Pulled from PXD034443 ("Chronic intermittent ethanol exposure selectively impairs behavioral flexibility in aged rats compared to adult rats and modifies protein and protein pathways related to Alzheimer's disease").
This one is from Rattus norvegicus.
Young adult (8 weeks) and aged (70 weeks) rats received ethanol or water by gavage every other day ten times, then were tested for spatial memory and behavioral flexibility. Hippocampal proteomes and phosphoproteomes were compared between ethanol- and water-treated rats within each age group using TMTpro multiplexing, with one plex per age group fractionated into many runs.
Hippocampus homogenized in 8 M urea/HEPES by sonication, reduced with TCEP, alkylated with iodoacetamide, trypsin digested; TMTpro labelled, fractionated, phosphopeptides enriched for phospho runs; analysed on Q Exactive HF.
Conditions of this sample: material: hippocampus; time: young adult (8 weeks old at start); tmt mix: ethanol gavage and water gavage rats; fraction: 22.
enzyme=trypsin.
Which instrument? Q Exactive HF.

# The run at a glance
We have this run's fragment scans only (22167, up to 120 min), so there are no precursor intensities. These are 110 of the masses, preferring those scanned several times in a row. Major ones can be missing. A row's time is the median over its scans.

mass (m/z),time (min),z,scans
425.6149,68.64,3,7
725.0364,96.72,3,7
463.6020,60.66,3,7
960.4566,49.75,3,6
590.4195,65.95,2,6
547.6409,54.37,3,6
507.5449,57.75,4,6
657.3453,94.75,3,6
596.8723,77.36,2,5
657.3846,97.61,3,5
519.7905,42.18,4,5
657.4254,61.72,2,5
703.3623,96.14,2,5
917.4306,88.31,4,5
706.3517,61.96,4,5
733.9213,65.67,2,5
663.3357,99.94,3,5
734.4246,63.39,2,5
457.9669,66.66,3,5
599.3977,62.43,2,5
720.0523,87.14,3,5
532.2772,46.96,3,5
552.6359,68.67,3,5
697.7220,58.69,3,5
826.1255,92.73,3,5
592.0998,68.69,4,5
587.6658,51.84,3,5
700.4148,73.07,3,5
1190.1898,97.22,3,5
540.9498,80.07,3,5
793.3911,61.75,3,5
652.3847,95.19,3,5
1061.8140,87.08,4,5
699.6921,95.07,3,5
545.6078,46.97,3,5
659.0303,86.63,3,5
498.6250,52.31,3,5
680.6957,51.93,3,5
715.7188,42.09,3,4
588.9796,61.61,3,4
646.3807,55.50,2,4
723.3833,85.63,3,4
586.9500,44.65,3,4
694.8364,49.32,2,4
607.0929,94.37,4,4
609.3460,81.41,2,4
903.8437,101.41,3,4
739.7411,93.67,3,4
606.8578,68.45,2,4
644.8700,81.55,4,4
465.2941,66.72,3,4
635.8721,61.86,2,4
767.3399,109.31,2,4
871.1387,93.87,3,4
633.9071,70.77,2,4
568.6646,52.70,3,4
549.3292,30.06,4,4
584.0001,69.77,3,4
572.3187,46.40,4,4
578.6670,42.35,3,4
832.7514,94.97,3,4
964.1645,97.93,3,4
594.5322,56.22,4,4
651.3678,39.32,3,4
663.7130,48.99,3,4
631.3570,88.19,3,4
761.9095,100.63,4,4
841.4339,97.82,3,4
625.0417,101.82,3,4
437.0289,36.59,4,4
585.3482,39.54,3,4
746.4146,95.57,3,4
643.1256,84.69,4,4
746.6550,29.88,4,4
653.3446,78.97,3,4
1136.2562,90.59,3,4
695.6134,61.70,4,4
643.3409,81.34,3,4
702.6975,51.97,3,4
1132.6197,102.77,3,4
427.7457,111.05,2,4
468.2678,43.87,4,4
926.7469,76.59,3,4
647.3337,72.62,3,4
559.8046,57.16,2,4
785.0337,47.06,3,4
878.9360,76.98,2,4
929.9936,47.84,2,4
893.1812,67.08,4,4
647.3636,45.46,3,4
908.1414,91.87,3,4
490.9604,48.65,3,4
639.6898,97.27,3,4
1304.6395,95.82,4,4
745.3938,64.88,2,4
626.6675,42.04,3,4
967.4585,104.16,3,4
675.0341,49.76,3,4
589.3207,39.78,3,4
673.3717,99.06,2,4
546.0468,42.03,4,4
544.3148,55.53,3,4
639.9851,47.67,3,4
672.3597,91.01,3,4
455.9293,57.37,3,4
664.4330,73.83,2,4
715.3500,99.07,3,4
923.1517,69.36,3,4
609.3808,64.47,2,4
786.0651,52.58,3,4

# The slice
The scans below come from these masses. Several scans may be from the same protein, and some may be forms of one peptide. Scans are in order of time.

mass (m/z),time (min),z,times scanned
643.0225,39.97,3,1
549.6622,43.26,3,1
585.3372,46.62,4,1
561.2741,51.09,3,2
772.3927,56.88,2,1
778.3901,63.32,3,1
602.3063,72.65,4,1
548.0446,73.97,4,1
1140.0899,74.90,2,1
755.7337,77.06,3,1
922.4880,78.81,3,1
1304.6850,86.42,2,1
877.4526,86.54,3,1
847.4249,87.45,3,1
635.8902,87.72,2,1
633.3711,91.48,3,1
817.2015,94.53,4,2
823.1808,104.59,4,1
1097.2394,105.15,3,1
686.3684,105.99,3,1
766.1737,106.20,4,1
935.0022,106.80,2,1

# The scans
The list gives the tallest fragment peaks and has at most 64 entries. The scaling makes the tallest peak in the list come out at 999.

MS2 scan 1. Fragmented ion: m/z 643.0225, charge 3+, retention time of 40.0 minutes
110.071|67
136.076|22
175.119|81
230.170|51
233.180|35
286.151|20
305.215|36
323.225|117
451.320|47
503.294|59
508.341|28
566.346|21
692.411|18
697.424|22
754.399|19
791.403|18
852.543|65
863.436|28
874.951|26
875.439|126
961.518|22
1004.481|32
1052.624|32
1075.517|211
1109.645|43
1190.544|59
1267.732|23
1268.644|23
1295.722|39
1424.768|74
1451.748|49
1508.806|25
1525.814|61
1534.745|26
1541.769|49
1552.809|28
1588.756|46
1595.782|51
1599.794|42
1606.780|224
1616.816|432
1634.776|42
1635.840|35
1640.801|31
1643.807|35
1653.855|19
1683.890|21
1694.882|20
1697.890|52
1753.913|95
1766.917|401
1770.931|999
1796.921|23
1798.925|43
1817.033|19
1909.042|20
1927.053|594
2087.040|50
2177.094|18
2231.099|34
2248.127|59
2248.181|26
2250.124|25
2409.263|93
What it could be: {"[+304.2071]-K[+304.2071]DAEGWETVQR": "99%"}
Source protein: S-phase cyclin A-associated protein in the ER (Scaper, A0ABK0M1U7)
Fragment annotation: 175.119 (y1) | 286.151 (y2-NH3) | 305.215 (whole tag) | 503.294 (y4) | 754.399 (b8-H2O^2+) | 852.543 (b2) | 875.439 (y7) | 1004.481 (y8) | 1052.624 (b4) | 1075.517 (y9) | 1109.645 (b5) | 1190.544 (y10) | 1267.732 (a6) | 1295.722 (b6) | 1424.768 (b7) | 1525.814 (b8) | 1927.053 (prec)

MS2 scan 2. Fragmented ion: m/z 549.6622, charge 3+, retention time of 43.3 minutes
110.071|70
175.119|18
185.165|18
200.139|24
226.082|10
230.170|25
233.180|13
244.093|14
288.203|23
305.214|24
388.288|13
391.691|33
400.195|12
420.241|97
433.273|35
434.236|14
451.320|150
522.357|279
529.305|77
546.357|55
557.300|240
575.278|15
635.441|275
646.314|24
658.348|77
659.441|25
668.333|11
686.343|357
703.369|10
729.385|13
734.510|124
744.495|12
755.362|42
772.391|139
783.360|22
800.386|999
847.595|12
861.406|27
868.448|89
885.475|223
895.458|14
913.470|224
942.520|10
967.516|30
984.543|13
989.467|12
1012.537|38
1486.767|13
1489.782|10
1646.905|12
What it could be: {"[+304.2071]-DHENIVIAK[+304.2071]": "99%"}
Source protein: Protein disulfide-isomerase (P4hb, P04785)
Fragment annotation: 110.071 (Imm-H) | 226.082 (internal EN-H2O) | 244.093 (internal EN) | 305.214 (whole tag) | 391.691 (b4-H2O^2+) | 420.241 (b1) | 451.320 (y1) | 522.357 (y2) | 529.305 (a2) | 557.300 (b2) | 635.441 (y3) | 658.348 (a3) | 668.333 (b3-H2O) | 686.343 (b3) | 734.510 (y4) | 772.391 (a4) | 783.360 (b4-NH3) | 800.386 (b4) | 847.595 (y5) | 885.475 (a5) | 895.458 (b5-H2O) | 913.470 (b5) | 984.543 (a6) | 1012.537 (b6)

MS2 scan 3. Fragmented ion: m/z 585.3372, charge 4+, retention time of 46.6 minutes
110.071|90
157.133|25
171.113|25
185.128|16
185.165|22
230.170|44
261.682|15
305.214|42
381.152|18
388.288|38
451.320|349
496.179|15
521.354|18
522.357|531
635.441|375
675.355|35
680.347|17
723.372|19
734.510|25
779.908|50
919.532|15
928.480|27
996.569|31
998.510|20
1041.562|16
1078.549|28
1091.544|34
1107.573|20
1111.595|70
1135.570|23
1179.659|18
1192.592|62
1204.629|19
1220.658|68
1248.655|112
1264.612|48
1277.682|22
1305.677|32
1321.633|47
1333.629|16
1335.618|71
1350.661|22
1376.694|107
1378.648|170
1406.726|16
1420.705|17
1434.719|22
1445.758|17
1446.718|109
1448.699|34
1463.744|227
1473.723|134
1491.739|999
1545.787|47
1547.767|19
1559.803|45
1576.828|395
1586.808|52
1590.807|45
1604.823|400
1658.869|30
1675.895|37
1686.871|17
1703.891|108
Relative to scan 2, the neutral mass is about 691.35 Da heavier. Shared peaks include that scan's y1, y2, y3 and y4. Shifted by that mass: scan 2's b1 to 1111.595 (b7 here), b2 to 1248.655 (b8 here), b4 to 1491.739 (b10 here), b5 to 1604.823 (b11 here), b6 to 1703.891 (b12 here).
What it could be: {"LGETYK[+304.2071]DHENIVIAK[+304.2071]": "99%"}
Source protein: Protein disulfide-isomerase (P4hb, P04785)
Fragment annotation: 110.071 (Imm-H) | 157.133 (internal IA-CO) | 171.113 (b2) | 185.128 (internal IA) | 261.682 (y2^2+) | 305.214 (whole tag) | 381.152 (internal HEN) | 451.320 (y1) | 496.179 (internal DHEN) | 522.357 (y2) | 635.441 (y3) | 680.347 (b9-H2O^2+) | 734.510 (y4) | 996.569 (b6) | 1111.595 (b7) | 1220.658 (a8) | 1248.655 (b8) | 1463.744 (a10) | 1473.723 (b10-H2O) | 1491.739 (b10) | 1576.828 (a11) | 1586.808 (b11-H2O) | 1604.823 (b11) | 1675.895 (a12) | 1686.871 (b12-NH3) | 1703.891 (b12)

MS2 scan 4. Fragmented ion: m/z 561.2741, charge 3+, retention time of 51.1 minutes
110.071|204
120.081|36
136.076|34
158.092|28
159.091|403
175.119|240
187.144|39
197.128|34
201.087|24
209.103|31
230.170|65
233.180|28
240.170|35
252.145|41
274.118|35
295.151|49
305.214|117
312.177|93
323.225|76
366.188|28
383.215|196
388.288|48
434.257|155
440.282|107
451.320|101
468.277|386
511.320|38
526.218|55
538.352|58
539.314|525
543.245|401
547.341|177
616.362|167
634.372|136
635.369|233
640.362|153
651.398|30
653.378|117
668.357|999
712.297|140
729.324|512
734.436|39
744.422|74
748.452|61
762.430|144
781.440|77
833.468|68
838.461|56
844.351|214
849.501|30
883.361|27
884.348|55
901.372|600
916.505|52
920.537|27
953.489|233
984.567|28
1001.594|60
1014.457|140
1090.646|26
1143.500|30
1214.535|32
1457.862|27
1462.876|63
What it could be: {"[+304.2071]-YAELGDWC[+57.0215]AHR": "99%"}
Source protein: N-acylglucosamine 2-epimerase (Renbp, P51607)
Fragment annotation: 110.071 (Imm-H) | 136.076 (Imm-Y) | 158.092 (y1-NH3) | 159.091 (Imm-W) | 175.119 (y1) | 201.087 (internal AE) | 209.103 (internal AH) | 295.151 (y2-NH3) | 305.214 (whole tag) | 312.177 (y2) | 366.188 (y3-NH3) | 383.215 (y3) | 440.282 (a1) | 468.277 (b1) | 511.320 (a2) | 526.218 (y4-NH3) | 539.314 (b2) | 543.245 (y4) | 640.362 (a3) | 668.357 (b3) | 712.297 (y5-NH3) | 729.324 (y5) | 781.440 (b4) | 838.461 (b5) | 844.351 (y6) | 883.361 (y7-H2O) | 884.348 (y7-NH3) | 901.372 (y7) | 953.489 (b6) | 1014.457 (y8) | 1143.500 (y9) | 1214.535 (y10)

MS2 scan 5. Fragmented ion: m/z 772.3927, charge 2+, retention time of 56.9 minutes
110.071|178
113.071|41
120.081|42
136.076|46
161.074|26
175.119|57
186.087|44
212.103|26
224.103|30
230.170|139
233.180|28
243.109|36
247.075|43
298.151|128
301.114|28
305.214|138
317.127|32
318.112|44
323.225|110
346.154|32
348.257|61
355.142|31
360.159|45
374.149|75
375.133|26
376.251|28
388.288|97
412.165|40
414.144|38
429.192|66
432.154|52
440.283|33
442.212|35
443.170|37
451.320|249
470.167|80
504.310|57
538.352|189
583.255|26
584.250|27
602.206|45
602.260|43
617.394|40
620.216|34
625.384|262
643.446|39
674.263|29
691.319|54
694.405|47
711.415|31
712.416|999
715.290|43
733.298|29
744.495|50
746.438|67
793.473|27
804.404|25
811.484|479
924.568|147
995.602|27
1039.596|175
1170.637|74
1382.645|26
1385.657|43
What it could be: {"GMGGAMDLVSSSK[+304.2071]": "99%"}
Source protein: Succinyl-CoA:3-ketoacid coenzyme A transferase 1, mitochondrial (Oxct1, B2GV06)
Fragment annotation: 161.074 (a2) | 186.087 (internal GGA) | 247.075 (internal MD) | 305.214 (whole tag) | 317.127 (internal MGGA) | 318.112 (internal AMD) | 346.154 (a5) | 360.159 (internal MDL) | 374.149 (b5) | 375.133 (internal GAMD) | 451.320 (y1) | 538.352 (y2) | 602.206 (b7-H2O) | 620.216 (b7) | 625.384 (y3) | 694.405 (y4-H2O) | 712.416 (y4) | 715.290 (b8-H2O) | 733.298 (b8) | 793.473 (y5-H2O) | 811.484 (y5) | 924.568 (y6) | 1039.596 (y7) | 1170.637 (y8)

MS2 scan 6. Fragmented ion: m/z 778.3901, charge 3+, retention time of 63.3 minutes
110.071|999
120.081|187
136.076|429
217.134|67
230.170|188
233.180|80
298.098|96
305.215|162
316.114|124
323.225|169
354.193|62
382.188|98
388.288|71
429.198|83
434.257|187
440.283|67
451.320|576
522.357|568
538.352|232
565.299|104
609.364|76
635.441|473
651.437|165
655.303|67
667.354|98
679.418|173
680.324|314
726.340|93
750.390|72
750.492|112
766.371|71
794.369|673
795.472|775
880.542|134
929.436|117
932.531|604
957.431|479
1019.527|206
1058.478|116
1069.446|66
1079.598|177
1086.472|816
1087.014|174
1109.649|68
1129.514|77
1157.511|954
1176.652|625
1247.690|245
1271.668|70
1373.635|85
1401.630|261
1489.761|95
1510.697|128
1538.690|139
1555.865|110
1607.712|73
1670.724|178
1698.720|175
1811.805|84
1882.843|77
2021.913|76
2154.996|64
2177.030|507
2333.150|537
What it could be: {"[+304.2071]-EMDNYEAPFHC[+57.0215]LAK[+304.2071]": "99%"}
Source protein: Intraflagellar transport 27 (Ift27, A0A8I5ZYK4)
Fragment annotation: 110.071 (Imm-H) | 120.081 (Imm-F) | 136.076 (Imm-Y) | 298.098 (internal HC[+57.0215]) | 305.215 (whole tag) | 382.188 (internal PFH) | 434.257 (b1) | 451.320 (y1) | 522.357 (y2) | 565.299 (b2) | 635.441 (y3) | 655.303 (internal PFHC[+57.0215]L) | 680.324 (b3) | 726.340 (internal PFHC[+57.0215]LA) | 766.371 (a4) | 794.369 (b4) | 795.472 (y4) | 929.436 (a5) | 932.531 (y5) | 957.431 (b5) | 1058.478 (a6) | 1069.446 (b6-NH3) | 1079.598 (y6) | 1086.472 (b6) | 1129.514 (a7) | 1157.511 (b7) | 1176.652 (y7) | 1247.690 (y8) | 1373.635 (a9) | 1401.630 (b9) | 1510.697 (a10) | 1538.690 (b10) | 1670.724 (a11) | 1698.720 (b11) | 1811.805 (b12) | 1882.843 (b13) | 2333.150 (prec)

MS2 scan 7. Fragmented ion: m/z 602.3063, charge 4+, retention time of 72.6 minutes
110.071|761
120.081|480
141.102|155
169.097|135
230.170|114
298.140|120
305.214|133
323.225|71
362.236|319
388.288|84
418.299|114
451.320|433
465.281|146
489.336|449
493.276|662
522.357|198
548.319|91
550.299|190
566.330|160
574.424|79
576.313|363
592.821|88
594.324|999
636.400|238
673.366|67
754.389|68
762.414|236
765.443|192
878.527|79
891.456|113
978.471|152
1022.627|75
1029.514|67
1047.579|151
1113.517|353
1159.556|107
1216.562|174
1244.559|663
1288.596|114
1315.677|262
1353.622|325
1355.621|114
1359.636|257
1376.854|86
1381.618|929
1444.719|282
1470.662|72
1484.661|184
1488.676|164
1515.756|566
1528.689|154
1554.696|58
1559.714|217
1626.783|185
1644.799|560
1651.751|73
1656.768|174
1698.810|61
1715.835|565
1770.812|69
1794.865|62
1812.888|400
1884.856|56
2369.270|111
What it could be: unassigned

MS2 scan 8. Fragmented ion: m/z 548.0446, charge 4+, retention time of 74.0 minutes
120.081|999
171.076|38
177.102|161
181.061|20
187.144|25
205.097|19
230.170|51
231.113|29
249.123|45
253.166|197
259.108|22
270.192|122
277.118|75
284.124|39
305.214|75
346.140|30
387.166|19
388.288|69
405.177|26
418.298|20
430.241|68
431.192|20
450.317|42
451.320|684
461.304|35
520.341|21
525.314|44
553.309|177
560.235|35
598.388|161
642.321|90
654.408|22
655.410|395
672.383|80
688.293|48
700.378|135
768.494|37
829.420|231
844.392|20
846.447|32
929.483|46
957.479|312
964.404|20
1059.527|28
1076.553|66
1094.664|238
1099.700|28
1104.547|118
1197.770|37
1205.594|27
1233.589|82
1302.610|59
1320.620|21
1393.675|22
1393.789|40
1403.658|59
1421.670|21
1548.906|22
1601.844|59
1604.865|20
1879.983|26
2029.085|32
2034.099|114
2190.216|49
What it could be: {"IRPGEFEQFESTIGFK[+304.2071]": "99%"}
Source protein: Erythrocyte membrane protein band 4.1-like 3 (Epb41l3, A6KF70)
Fragment annotation: 120.081 (Imm-F) | 177.102 (internal GF-CO) | 205.097 (internal GF) | 249.123 (internal EF-CO) | 253.166 (b2-NH3) | 259.108 (internal EF-H2O) | 270.192 (b2) | 277.118 (internal EF) | 284.124 (internal PGE) | 305.214 (whole tag) | 387.166 (internal FEQ-H2O) | 405.177 (internal FEQ) | 431.192 (internal PGEF) | 451.320 (y1) | 525.314 (a5) | 553.309 (b5) | 560.235 (internal PGEFE) | 598.388 (y2) | 655.410 (y3) | 672.383 (a6) | 688.293 (internal PGEFEQ) | 700.378 (b6) | 768.494 (y4) | 829.420 (b7) | 929.483 (a8) | 957.479 (b8) | 1076.553 (a9) | 1104.547 (b9) | 1205.594 (a10) | 1233.589 (b10) | 1302.610 (b11-H2O) | 1320.620 (b11) | 1393.675 (a12) | 1403.658 (b12-H2O) | 1421.670 (b12)

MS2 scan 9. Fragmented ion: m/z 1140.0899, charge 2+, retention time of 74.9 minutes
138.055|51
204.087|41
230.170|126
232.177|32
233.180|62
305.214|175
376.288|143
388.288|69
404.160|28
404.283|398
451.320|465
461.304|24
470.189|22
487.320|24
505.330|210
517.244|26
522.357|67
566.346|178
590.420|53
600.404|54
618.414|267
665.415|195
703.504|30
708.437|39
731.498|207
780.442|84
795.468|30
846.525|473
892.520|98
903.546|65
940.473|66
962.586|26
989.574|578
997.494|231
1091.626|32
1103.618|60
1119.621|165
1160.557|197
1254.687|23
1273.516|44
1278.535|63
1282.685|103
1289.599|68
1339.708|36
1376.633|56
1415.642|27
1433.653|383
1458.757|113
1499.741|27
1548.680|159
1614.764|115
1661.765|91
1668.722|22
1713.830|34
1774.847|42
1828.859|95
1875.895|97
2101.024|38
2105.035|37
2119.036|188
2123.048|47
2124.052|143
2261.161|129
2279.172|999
What it could be: {"[+304.2071]-VTLLDGSEYGC[+57.0215]DVDK[+304.2071]": "99%"}
Source protein: Erythrocyte membrane protein band 4.1-like 3 (Epb41l3, A6KF70)
Fragment annotation: 305.214 (whole tag) | 376.288 (a1) | 404.283 (b1) | 451.320 (y1) | 487.320 (b2-H2O) | 505.330 (b2) | 566.346 (y2) | 590.420 (a3) | 600.404 (b3-H2O) | 618.414 (b3) | 665.415 (y3) | 703.504 (a4) | 731.498 (b4) | 780.442 (y4) | 846.525 (b5) | 903.546 (b6) | 940.473 (y5) | 997.494 (y6) | 1091.626 (a8) | 1119.621 (b8) | 1160.557 (y7) | 1254.687 (a9) | 1282.685 (b9) | 1289.599 (y8) | 1339.708 (b10) | 1376.633 (y9) | 1415.642 (y10-H2O) | 1433.653 (y10) | 1499.741 (b11) | 1548.680 (y11) | 1614.764 (b12) | 1661.765 (y12) | 1713.830 (b13) | 1774.847 (y13) | 1828.859 (b14) | 1875.895 (y14) | 2279.172 (prec)

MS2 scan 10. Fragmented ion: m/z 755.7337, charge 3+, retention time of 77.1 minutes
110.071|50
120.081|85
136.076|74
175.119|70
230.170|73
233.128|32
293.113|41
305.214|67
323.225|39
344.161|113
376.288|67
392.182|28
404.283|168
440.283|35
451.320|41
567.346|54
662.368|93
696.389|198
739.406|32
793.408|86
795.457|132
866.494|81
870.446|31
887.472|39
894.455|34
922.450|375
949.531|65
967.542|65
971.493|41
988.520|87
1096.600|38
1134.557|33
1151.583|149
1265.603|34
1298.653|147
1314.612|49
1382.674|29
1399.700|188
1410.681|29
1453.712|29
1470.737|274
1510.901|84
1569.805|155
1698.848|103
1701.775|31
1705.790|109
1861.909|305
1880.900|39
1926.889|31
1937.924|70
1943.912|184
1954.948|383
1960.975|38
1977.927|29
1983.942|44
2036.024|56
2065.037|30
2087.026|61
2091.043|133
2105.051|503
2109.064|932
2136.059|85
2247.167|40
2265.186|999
What it could be: unknown

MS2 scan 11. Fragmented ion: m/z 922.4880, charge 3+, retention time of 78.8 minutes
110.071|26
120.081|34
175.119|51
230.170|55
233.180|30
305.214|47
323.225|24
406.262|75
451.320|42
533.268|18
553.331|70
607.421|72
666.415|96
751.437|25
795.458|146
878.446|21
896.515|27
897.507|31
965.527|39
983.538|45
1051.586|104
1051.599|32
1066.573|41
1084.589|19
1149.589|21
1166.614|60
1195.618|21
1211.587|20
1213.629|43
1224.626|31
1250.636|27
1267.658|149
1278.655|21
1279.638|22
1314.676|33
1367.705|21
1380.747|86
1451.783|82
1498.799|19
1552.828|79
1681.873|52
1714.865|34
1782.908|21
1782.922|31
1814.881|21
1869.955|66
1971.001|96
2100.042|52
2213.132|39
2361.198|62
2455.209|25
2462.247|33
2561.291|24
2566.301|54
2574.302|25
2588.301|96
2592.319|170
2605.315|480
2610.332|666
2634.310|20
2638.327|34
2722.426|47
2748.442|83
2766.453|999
What it could be: {"[+304.2071]-TFLETSTETALTN[+0.9840]EWEK[+304.2071]R": "99%"}
Source protein: Erythrocyte membrane protein band 4.1-like 3 (Epb41l3, A6KF70)
Fragment annotation: 120.081 (Imm-F) | 175.119 (y1) | 305.214 (whole tag) | 406.262 (b1) | 553.331 (b2) | 607.421 (y2) | 666.415 (b3) | 795.458 (b4) | 965.527 (b6-H2O) | 983.538 (b6) | 1051.586 (y5) | 1066.573 (b7-H2O) | 1084.589 (b7) | 1149.589 (y6-NH3) | 1166.614 (y6) | 1195.618 (b8-H2O) | 1213.629 (b8) | 1250.636 (y7-NH3) | 1267.658 (y7) | 1314.676 (b9) | 1367.705 (b10-H2O) | 1380.747 (y8) | 1451.783 (y9) | 1498.799 (b11) | 1552.828 (y10) | 1681.873 (y11) | 1714.865 (b13) | 1782.922 (y12) | 1869.955 (y13) | 1971.001 (y14) | 2100.042 (y15) | 2213.132 (y16) | 2574.302 (b17-NH3)

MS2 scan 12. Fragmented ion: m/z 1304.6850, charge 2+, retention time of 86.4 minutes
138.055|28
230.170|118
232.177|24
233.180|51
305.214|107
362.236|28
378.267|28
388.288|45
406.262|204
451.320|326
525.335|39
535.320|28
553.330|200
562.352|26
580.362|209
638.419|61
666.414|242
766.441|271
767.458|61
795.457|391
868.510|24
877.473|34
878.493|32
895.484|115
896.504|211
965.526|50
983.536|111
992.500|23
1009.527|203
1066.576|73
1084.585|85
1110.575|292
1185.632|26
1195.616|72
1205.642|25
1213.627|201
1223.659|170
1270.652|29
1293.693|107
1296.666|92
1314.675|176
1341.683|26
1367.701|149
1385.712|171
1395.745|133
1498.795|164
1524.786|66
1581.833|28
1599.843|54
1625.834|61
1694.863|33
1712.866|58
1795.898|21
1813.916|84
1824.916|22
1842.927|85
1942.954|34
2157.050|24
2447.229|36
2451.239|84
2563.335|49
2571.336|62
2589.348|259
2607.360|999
Against scan 11, the neutral mass is about 157.09 Da lighter. Shared peaks include that scan's b2, b3, b4, b6, b7, b8, b9 and b11. Moved by the same mass: scan 11's y6 to 1009.527 (y5 here), y7 to 1110.575 (y6 here), y8 to 1223.659 (y7 here), y10 to 1395.745 (y9 here), y11 to 1524.786 (y10 here).
What it could be: {"[+304.2071]-TFLETSTETALTNEWEK[+304.2071]": "99%"}
Source protein: Erythrocyte membrane protein band 4.1-like 3 (Epb41l3, A6KF70)
Fragment annotation: 305.214 (whole tag) | 378.267 (a1) | 406.262 (b1) | 451.320 (y1) | 525.335 (a2) | 535.320 (b2-H2O) | 553.330 (b2) | 562.352 (y2-H2O) | 580.362 (y2) | 638.419 (a3) | 666.414 (b3) | 766.441 (y3) | 767.458 (a4) | 795.457 (b4) | 868.510 (a5) | 877.473 (y4-H2O) | 878.493 (b5-H2O) | 895.484 (y4) | 896.504 (b5) | 965.526 (b6-H2O) | 983.536 (b6) | 992.500 (y5-NH3) | 1009.527 (y5) | 1066.576 (b7-H2O) | 1084.585 (b7) | 1110.575 (y6) | 1185.632 (a8) | 1195.616 (b8-H2O) | 1205.642 (y7-H2O) | 1213.627 (b8) | 1223.659 (y7) | 1296.666 (b9-H2O) | 1314.675 (b9) | 1367.701 (b10-H2O) | 1385.712 (b10) | 1395.745 (y9) | 1498.795 (b11) | 1524.786 (y10) | 1581.833 (b12-H2O) | 1599.843 (b12) | 1625.834 (y11) | 1694.863 (y12-H2O) | 1712.866 (y12) | 1795.898 (y13-H2O) | 1813.916 (y13) | 1824.916 (b14-H2O) | 1842.927 (b14) | 1942.954 (y14)

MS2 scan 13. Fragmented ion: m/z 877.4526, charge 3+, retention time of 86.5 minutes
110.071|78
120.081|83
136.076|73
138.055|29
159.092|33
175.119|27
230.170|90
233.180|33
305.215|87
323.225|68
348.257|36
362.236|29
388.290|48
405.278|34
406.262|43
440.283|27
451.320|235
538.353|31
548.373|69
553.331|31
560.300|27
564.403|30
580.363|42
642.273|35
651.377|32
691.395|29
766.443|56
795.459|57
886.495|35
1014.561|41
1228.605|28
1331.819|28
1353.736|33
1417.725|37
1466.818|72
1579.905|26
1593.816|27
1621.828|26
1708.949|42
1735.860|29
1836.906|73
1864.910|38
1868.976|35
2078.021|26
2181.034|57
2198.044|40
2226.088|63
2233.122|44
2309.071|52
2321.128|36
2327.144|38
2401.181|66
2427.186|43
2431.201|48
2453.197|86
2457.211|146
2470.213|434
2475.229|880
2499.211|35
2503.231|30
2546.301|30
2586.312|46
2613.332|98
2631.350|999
What it could be: not identified

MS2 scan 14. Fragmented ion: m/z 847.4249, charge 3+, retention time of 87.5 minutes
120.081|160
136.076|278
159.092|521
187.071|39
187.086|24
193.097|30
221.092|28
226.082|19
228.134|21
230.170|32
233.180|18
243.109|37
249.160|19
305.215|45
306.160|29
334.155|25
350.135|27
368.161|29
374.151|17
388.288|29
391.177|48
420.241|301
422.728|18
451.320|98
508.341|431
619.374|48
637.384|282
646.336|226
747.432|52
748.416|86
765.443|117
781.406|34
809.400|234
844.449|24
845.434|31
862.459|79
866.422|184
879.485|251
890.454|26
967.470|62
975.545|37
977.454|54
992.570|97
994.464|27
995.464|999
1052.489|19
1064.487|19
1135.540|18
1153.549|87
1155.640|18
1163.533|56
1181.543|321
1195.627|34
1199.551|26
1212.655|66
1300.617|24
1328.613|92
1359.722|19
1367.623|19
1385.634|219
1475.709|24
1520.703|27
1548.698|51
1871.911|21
What it could be: {"[+304.2071]-DPEYGEWFGYLNQEGK[+304.2071]": "99%"}
Source protein: N-acylglucosamine 2-epimerase (Renbp, P51607)
Fragment annotation: 120.081 (Imm-F) | 136.076 (Imm-Y) | 159.092 (Imm-W) | 187.071 (internal GE) | 193.097 (internal YG-CO) | 221.092 (internal YG) | 228.134 (internal LN) | 243.109 (internal NQ) | 305.215 (whole tag) | 306.160 (internal WF-CO) | 334.155 (internal WF) | 350.135 (internal EYG) | 368.161 (internal FGY) | 391.177 (internal WFG) | 420.241 (b1) | 451.320 (y1) | 508.341 (y2) | 619.374 (y3-H2O) | 637.384 (y3) | 646.336 (b3) | 747.432 (y4-H2O) | 748.416 (y4-NH3) | 765.443 (y4) | 781.406 (a4) | 809.400 (b4) | 862.459 (y5-NH3) | 866.422 (b5) | 879.485 (y5) | 967.470 (a6) | 975.545 (y6-NH3) | 977.454 (b6-H2O) | 992.570 (y6) | 995.464 (b6) | 1153.549 (a7) | 1155.640 (y7) | 1163.533 (b7-H2O) | 1181.543 (b7) | 1195.627 (y8-NH3) | 1212.655 (y8) | 1300.617 (a8) | 1328.613 (b8) | 1359.722 (y9) | 1367.623 (b9-H2O) | 1385.634 (b9) | 1520.703 (a10) | 1548.698 (b10)

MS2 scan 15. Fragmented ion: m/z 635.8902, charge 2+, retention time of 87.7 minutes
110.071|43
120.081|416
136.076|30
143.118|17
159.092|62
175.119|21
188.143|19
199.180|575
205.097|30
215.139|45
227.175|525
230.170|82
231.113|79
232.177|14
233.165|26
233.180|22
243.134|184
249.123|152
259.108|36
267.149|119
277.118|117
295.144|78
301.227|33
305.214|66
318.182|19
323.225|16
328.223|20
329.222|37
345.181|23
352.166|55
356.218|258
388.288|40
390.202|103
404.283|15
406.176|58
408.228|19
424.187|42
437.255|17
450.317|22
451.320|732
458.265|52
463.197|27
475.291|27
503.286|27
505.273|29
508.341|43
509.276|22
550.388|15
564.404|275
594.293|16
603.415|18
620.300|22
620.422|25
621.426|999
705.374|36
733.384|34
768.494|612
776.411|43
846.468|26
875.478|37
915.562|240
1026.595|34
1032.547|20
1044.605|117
What it could be: {"ILEFFGLK[+304.2071]": "99%"}
Source protein: Protein disulfide-isomerase (P4hb, P04785)
Fragment annotation: 120.081 (Imm-F) | 199.180 (a2) | 205.097 (internal FG) | 215.139 (internal LE-CO) | 227.175 (b2) | 243.134 (internal LE) | 249.123 (internal EF-CO) | 259.108 (internal EF-H2O) | 267.149 (internal FF-CO) | 277.118 (internal EF) | 295.144 (internal FF) | 305.214 (whole tag) | 318.182 (internal FGL) | 328.223 (a3) | 352.166 (internal FFG) | 356.218 (b3) | 390.202 (internal LEF) | 406.176 (internal EFF-H2O) | 424.187 (internal EFF) | 451.320 (y1) | 475.291 (a4) | 503.286 (b4) | 564.404 (y2) | 603.415 (y3-H2O) | 621.426 (y3) | 768.494 (y4) | 915.562 (y5) | 1026.595 (y6-H2O) | 1044.605 (y6)

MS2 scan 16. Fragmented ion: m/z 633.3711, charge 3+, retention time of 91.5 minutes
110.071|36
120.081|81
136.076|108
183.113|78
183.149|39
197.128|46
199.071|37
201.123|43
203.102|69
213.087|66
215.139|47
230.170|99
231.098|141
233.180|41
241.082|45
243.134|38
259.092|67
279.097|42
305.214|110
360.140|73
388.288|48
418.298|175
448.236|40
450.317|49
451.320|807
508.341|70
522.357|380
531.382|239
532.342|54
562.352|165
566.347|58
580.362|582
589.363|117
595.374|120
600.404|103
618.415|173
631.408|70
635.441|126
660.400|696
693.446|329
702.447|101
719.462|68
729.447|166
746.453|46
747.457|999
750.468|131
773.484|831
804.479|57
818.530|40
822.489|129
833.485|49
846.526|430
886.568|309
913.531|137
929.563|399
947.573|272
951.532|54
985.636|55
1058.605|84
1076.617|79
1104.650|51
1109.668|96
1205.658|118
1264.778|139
What it could be: {"[+304.2071]-LLSEVTEELEK[+304.2071]": "99%"}
Source protein: Intraflagellar transport protein 57 homolog (Ift57, D4A1V1)
Fragment annotation: 183.113 (internal LS-H2O) | 201.123 (internal LS) | 203.102 (internal TE-CO) | 213.087 (internal TE-H2O) | 215.139 (internal EL-CO) | 231.098 (internal TE) | 241.082 (internal EE-H2O) | 243.134 (internal EL) | 259.092 (internal EE) | 305.214 (whole tag) | 360.140 (internal TEE) | 418.298 (b1) | 451.320 (y1) | 531.382 (b2) | 562.352 (y2-H2O) | 580.362 (y2) | 600.404 (b3-H2O) | 618.415 (b3) | 693.446 (y3) | 719.462 (a4) | 729.447 (b4-H2O) | 747.457 (b4) | 804.479 (y4-H2O) | 818.530 (a5) | 822.489 (y4) | 846.526 (b5) | 929.563 (b6-H2O) | 947.573 (b6) | 951.532 (y5) | 1058.605 (b7-H2O) | 1076.617 (b7) | 1205.658 (b8)

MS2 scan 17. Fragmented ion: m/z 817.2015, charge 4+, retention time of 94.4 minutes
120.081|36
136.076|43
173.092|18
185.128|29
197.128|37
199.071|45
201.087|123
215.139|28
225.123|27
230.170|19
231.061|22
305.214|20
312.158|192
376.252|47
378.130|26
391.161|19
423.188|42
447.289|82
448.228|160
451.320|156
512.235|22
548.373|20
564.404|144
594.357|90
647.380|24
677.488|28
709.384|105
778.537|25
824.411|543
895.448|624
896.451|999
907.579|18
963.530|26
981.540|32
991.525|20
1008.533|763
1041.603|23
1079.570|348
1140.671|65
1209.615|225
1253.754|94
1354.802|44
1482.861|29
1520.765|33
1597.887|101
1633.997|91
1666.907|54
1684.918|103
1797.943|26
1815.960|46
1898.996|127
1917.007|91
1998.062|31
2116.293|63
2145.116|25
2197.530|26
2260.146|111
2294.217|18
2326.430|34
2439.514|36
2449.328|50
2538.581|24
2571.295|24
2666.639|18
What it could be: {"[+304.2071]-RGEPPLSVLTQDSMTVEDVETLIK[+304.2071]": "99%"}
Source protein: H(+)/Cl(-) exchange transporter 4 (Clcn4, P51794)
Fragment annotation: 305.214 (whole tag) | 451.320 (y1) | 564.404 (y2) | 647.380 (b3) | 677.488 (y3) | 778.537 (y4) | 907.579 (y5) | 1008.533 (b16^2+) | 1041.603 (b7) | 1140.671 (b8) | 1253.754 (b9) | 1354.802 (b10) | 1482.861 (b11) | 1597.887 (b12) | 1666.907 (b13-H2O) | 1684.918 (b13) | 1797.943 (b14-H2O) | 1815.960 (b14) | 1898.996 (b15-H2O) | 1917.007 (b15) | 1998.062 (b16-H2O) | 2145.116 (b17) | 2260.146 (b18) | 2294.217 (y18-H2O) | 2571.295 (b21-H2O)

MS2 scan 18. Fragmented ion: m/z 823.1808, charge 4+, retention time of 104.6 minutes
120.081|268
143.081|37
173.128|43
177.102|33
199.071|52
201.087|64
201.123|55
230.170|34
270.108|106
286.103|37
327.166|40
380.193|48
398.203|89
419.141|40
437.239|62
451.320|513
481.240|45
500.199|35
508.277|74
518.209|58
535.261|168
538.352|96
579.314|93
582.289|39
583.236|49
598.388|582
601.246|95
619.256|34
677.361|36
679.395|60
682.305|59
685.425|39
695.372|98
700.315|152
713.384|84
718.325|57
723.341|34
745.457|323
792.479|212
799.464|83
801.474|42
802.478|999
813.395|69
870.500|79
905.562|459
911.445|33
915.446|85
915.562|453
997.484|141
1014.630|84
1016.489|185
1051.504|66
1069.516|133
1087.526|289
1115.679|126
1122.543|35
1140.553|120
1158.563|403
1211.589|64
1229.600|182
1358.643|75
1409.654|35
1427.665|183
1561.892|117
What it could be: {"TGPAATTLSDTAAAESLVDSSEVTVIGFFK[+304.2071]": "99%"}
Source protein: Protein disulfide-isomerase (P4hb, P04785)
Fragment annotation: 120.081 (Imm-F) | 143.081 (internal AA) | 173.128 (internal LS-CO) | 201.087 (internal AE) | 201.123 (internal LS) | 327.166 (b4) | 380.193 (b5-H2O) | 398.203 (b5) | 419.141 (internal DSSE) | 451.320 (y1) | 481.240 (b6-H2O) | 582.289 (b7-H2O) | 598.388 (y2) | 695.372 (b8-H2O) | 713.384 (b8) | 745.457 (y3) | 802.478 (y4) | 915.446 (b10) | 915.562 (y5) | 1014.630 (y6) | 1016.489 (b11) | 1069.516 (b12-H2O) | 1087.526 (b12) | 1115.679 (y7) | 1140.553 (b13-H2O) | 1158.563 (b13) | 1211.589 (b14-H2O) | 1229.600 (b14) | 1358.643 (b15) | 1427.665 (b16-H2O)

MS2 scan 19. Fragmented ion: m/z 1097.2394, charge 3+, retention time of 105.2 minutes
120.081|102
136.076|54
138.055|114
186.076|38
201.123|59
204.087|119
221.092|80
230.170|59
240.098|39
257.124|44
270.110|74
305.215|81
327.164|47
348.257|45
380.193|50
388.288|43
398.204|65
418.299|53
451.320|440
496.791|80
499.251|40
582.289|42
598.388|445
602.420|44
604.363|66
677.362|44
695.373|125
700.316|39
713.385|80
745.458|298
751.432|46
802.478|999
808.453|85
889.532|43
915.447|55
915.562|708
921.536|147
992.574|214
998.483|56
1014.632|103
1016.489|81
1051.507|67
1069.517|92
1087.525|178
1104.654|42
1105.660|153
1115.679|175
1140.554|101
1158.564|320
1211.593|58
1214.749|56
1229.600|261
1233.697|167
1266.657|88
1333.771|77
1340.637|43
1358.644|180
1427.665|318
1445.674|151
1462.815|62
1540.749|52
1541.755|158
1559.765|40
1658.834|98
The same neutral mass as scan 18, at another charge. The peaks in common include that scan's b15, y1, y2, y3, y4, y5, y6 and y7.
What it could be: {"TGPAATTLSDTAAAESLVDSSEVTVIGFFK[+304.2071]": "99%"}
Source protein: Protein disulfide-isomerase (P4hb, P04785)
Fragment annotation: 120.081 (Imm-F) | 201.123 (internal LS) | 305.215 (whole tag) | 327.164 (b4) | 380.193 (b5-H2O) | 398.204 (b5) | 451.320 (y1) | 499.251 (b6) | 582.289 (b7-H2O) | 598.388 (y2) | 695.373 (b8-H2O) | 713.385 (b8) | 745.458 (y3) | 802.478 (y4) | 915.447 (b10) | 915.562 (y5) | 998.483 (b11-H2O) | 1014.632 (y6) | 1016.489 (b11) | 1069.517 (b12-H2O) | 1087.525 (b12) | 1115.679 (y7) | 1140.554 (b13-H2O) | 1158.564 (b13) | 1211.593 (b14-H2O) | 1214.749 (y8) | 1229.600 (b14) | 1340.637 (b15-H2O) | 1358.644 (b15) | 1427.665 (b16-H2O) | 1445.674 (b16) | 1540.749 (b17-H2O)

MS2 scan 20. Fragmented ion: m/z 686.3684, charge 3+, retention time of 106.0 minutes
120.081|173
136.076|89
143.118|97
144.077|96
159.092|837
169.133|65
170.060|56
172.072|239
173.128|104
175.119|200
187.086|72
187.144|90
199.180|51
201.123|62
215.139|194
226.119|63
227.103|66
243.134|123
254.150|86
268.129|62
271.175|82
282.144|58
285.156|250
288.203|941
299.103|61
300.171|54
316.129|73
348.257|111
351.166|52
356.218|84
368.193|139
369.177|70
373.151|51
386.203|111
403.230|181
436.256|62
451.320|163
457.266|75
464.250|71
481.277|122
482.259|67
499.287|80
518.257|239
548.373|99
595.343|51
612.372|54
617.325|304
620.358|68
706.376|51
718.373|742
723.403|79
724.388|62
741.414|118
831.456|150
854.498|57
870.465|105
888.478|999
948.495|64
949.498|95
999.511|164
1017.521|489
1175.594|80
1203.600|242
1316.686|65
What it could be: {"NGLTLIELWEGLTVDDIR": "99%"}
Source protein: Succinyl-CoA:3-ketoacid coenzyme A transferase 1, mitochondrial (Oxct1, B2GV06)
Fragment annotation: 144.077 (a2) | 159.092 (Imm-W) | 172.072 (b2) | 173.128 (internal TV-CO) | 175.119 (y1) | 187.144 (internal LT-CO) | 201.123 (internal TV) | 215.139 (internal LT) | 243.134 (internal IE) | 268.129 (b3-NH3) | 271.175 (y2-NH3) | 285.156 (b3) | 288.203 (y2) | 300.171 (internal LW) | 316.129 (internal WE) | 356.218 (internal LIE) | 368.193 (b4-H2O) | 369.177 (b4-NH3) | 373.151 (internal WEG) | 386.203 (b4) | 403.230 (y3) | 457.266 (internal TLIE) | 481.277 (b5-H2O) | 482.259 (b5-NH3) | 499.287 (b5) | 518.257 (y4) | 595.343 (b6-NH3) | 612.372 (b6) | 617.325 (y5) | 718.373 (y6) | 723.403 (b7-H2O) | 724.388 (b7-NH3) | 741.414 (b7) | 831.456 (y7) | 854.498 (b8) | 870.465 (y8-H2O) | 888.478 (y8) | 999.511 (y9-H2O) | 1017.521 (y9) | 1203.600 (y10) | 1316.686 (y11)

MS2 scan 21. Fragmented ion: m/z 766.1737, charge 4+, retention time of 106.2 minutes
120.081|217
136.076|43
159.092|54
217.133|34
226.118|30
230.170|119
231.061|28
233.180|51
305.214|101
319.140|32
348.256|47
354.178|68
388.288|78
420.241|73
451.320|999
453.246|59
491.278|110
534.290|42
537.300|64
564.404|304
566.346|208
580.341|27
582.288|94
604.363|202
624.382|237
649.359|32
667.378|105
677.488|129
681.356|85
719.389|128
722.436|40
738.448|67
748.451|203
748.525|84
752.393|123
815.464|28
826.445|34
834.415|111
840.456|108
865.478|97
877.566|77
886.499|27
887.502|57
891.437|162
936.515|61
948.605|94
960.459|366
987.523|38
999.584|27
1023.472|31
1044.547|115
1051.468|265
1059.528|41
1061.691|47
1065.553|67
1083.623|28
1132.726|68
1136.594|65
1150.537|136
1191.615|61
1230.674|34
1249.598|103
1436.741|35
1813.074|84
What it could be: {"[+304.2071]-N[+0.9840]AIDDGC[+57.0215]VVPGAGAVEVALAEALIK[+304.2071]": "99%"}
Source protein: T-complex protein 1 subunit zeta (Cct6a, F7ELS2)
Fragment annotation: 226.118 (internal PGA) | 231.061 (internal DD) | 305.214 (whole tag) | 354.178 (internal PGAGA) | 420.241 (b1) | 451.320 (y1) | 453.246 (internal PGAGAV) | 491.278 (b2) | 564.404 (y2) | 604.363 (b3) | 677.488 (y3) | 719.389 (b4) | 748.525 (y4) | 834.415 (b5) | 877.566 (y5) | 891.437 (b6) | 948.605 (y6) | 1023.472 (a7) | 1051.468 (b7) | 1061.691 (y7) | 1132.726 (y8) | 1150.537 (b8) | 1249.598 (b9) | 1813.074 (y16)

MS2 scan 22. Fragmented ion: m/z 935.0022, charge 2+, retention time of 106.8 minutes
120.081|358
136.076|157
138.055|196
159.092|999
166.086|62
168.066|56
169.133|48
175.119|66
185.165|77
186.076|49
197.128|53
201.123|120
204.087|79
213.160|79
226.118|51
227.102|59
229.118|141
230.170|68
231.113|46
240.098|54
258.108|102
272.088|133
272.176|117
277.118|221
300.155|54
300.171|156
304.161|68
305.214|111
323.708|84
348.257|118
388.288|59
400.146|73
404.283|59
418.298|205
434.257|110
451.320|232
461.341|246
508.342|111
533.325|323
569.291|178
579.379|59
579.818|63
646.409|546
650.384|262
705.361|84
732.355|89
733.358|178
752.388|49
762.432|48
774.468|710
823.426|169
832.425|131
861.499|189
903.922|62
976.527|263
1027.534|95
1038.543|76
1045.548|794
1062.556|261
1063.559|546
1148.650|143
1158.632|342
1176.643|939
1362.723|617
What it could be: {"[+304.2071]-EVIQSDSLWLVEF": "99%"}
Source protein: Protein disulfide-isomerase A6 (Pdia6, Q63081)
Fragment annotation: 120.081 (Imm-F) | 159.092 (Imm-W) | 166.086 (y1) | 185.165 (internal VI-CO) | 201.123 (internal SL) | 213.160 (internal VI) | 229.118 (internal VE) | 272.176 (internal LW-CO) | 277.118 (y2-H2O) | 300.171 (internal LW) | 305.214 (whole tag) | 434.257 (b1) | 533.325 (b2) | 646.409 (b3) | 774.468 (b4) | 861.499 (b5) | 976.527 (b6) | 1045.548 (b7-H2O) | 1063.559 (b7) | 1148.650 (a8) | 1158.632 (b8-H2O) | 1176.643 (b8) | 1362.723 (b9)

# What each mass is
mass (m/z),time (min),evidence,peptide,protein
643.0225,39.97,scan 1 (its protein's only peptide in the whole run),[+304.2071]-K[+304.2071]DAEGWETVQR,Scaper (rests on one peptide)
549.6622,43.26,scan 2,[+304.2071]-DHENIVIAK[+304.2071],P4hb
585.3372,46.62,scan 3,LGETYK[+304.2071]DHENIVIAK[+304.2071],P4hb
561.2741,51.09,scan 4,[+304.2071]-YAELGDWC[+57.0215]AHR,Renbp
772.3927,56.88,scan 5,GMGGAMDLVSSSK[+304.2071],Oxct1
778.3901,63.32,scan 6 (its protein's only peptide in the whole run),[+304.2071]-EMDNYEAPFHC[+57.0215]LAK[+304.2071],Ift27 (rests on one peptide)
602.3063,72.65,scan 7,unassigned,-
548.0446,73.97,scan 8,IRPGEFEQFESTIGFK[+304.2071],Epb41l3
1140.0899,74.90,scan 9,[+304.2071]-VTLLDGSEYGC[+57.0215]DVDK[+304.2071],Epb41l3
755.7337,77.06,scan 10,unassigned,-
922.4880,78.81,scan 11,[+304.2071]-TFLETSTETALTN[+0.9840]EWEK[+304.2071]R,Epb41l3
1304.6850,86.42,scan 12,[+304.2071]-TFLETSTETALTNEWEK[+304.2071],Epb41l3
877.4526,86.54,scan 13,unassigned,-
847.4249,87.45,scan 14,[+304.2071]-DPEYGEWFGYLNQEGK[+304.2071],Renbp
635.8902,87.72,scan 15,ILEFFGLK[+304.2071],P4hb
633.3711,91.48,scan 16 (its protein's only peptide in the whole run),[+304.2071]-LLSEVTEELEK[+304.2071],Ift57 (rests on one peptide)
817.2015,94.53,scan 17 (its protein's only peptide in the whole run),[+304.2071]-RGEPPLSVLTQDSMTVEDVETLIK[+304.2071],Clcn4 (rests on one peptide)
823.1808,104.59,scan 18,TGPAATTLSDTAAAESLVDSSEVTVIGFFK[+304.2071],P4hb
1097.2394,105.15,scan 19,TGPAATTLSDTAAAESLVDSSEVTVIGFFK[+304.2071],P4hb
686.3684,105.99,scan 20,NGLTLIELWEGLTVDDIR,Oxct1
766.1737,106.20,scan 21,[+304.2071]-N[+0.9840]AIDDGC[+57.0215]VVPGAGAVEVALAEALIK[+304.2071],Cct6a
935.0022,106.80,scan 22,[+304.2071]-EVIQSDSLWLVEF,Pdia6

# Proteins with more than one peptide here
- Scans 2, 3, 15, 18 and 19: 4 peptides of Protein disulfide-isomerase (P4hb, P04785). These scans cover residues 135-164, 303-310 and 412-426 of its 509 residues.
- Scans 4 and 14: 2 peptides of N-acylglucosamine 2-epimerase (Renbp, P51607). These scans cover residues 203-213 and 352-367 of its 419 residues.
- Scans 5 and 20: 2 peptides of Succinyl-CoA:3-ketoacid coenzyme A transferase 1, mitochondrial (Oxct1, B2GV06). These scans cover residues 422-434 and 482-499 of its 520 residues.
- Scans 8, 9, 11 and 12: 4 peptides of Erythrocyte membrane protein band 4.1-like 3 (Epb41l3, A6KF70). These scans cover residues 117-131, 354-369 and 757-774 of its 1105 residues.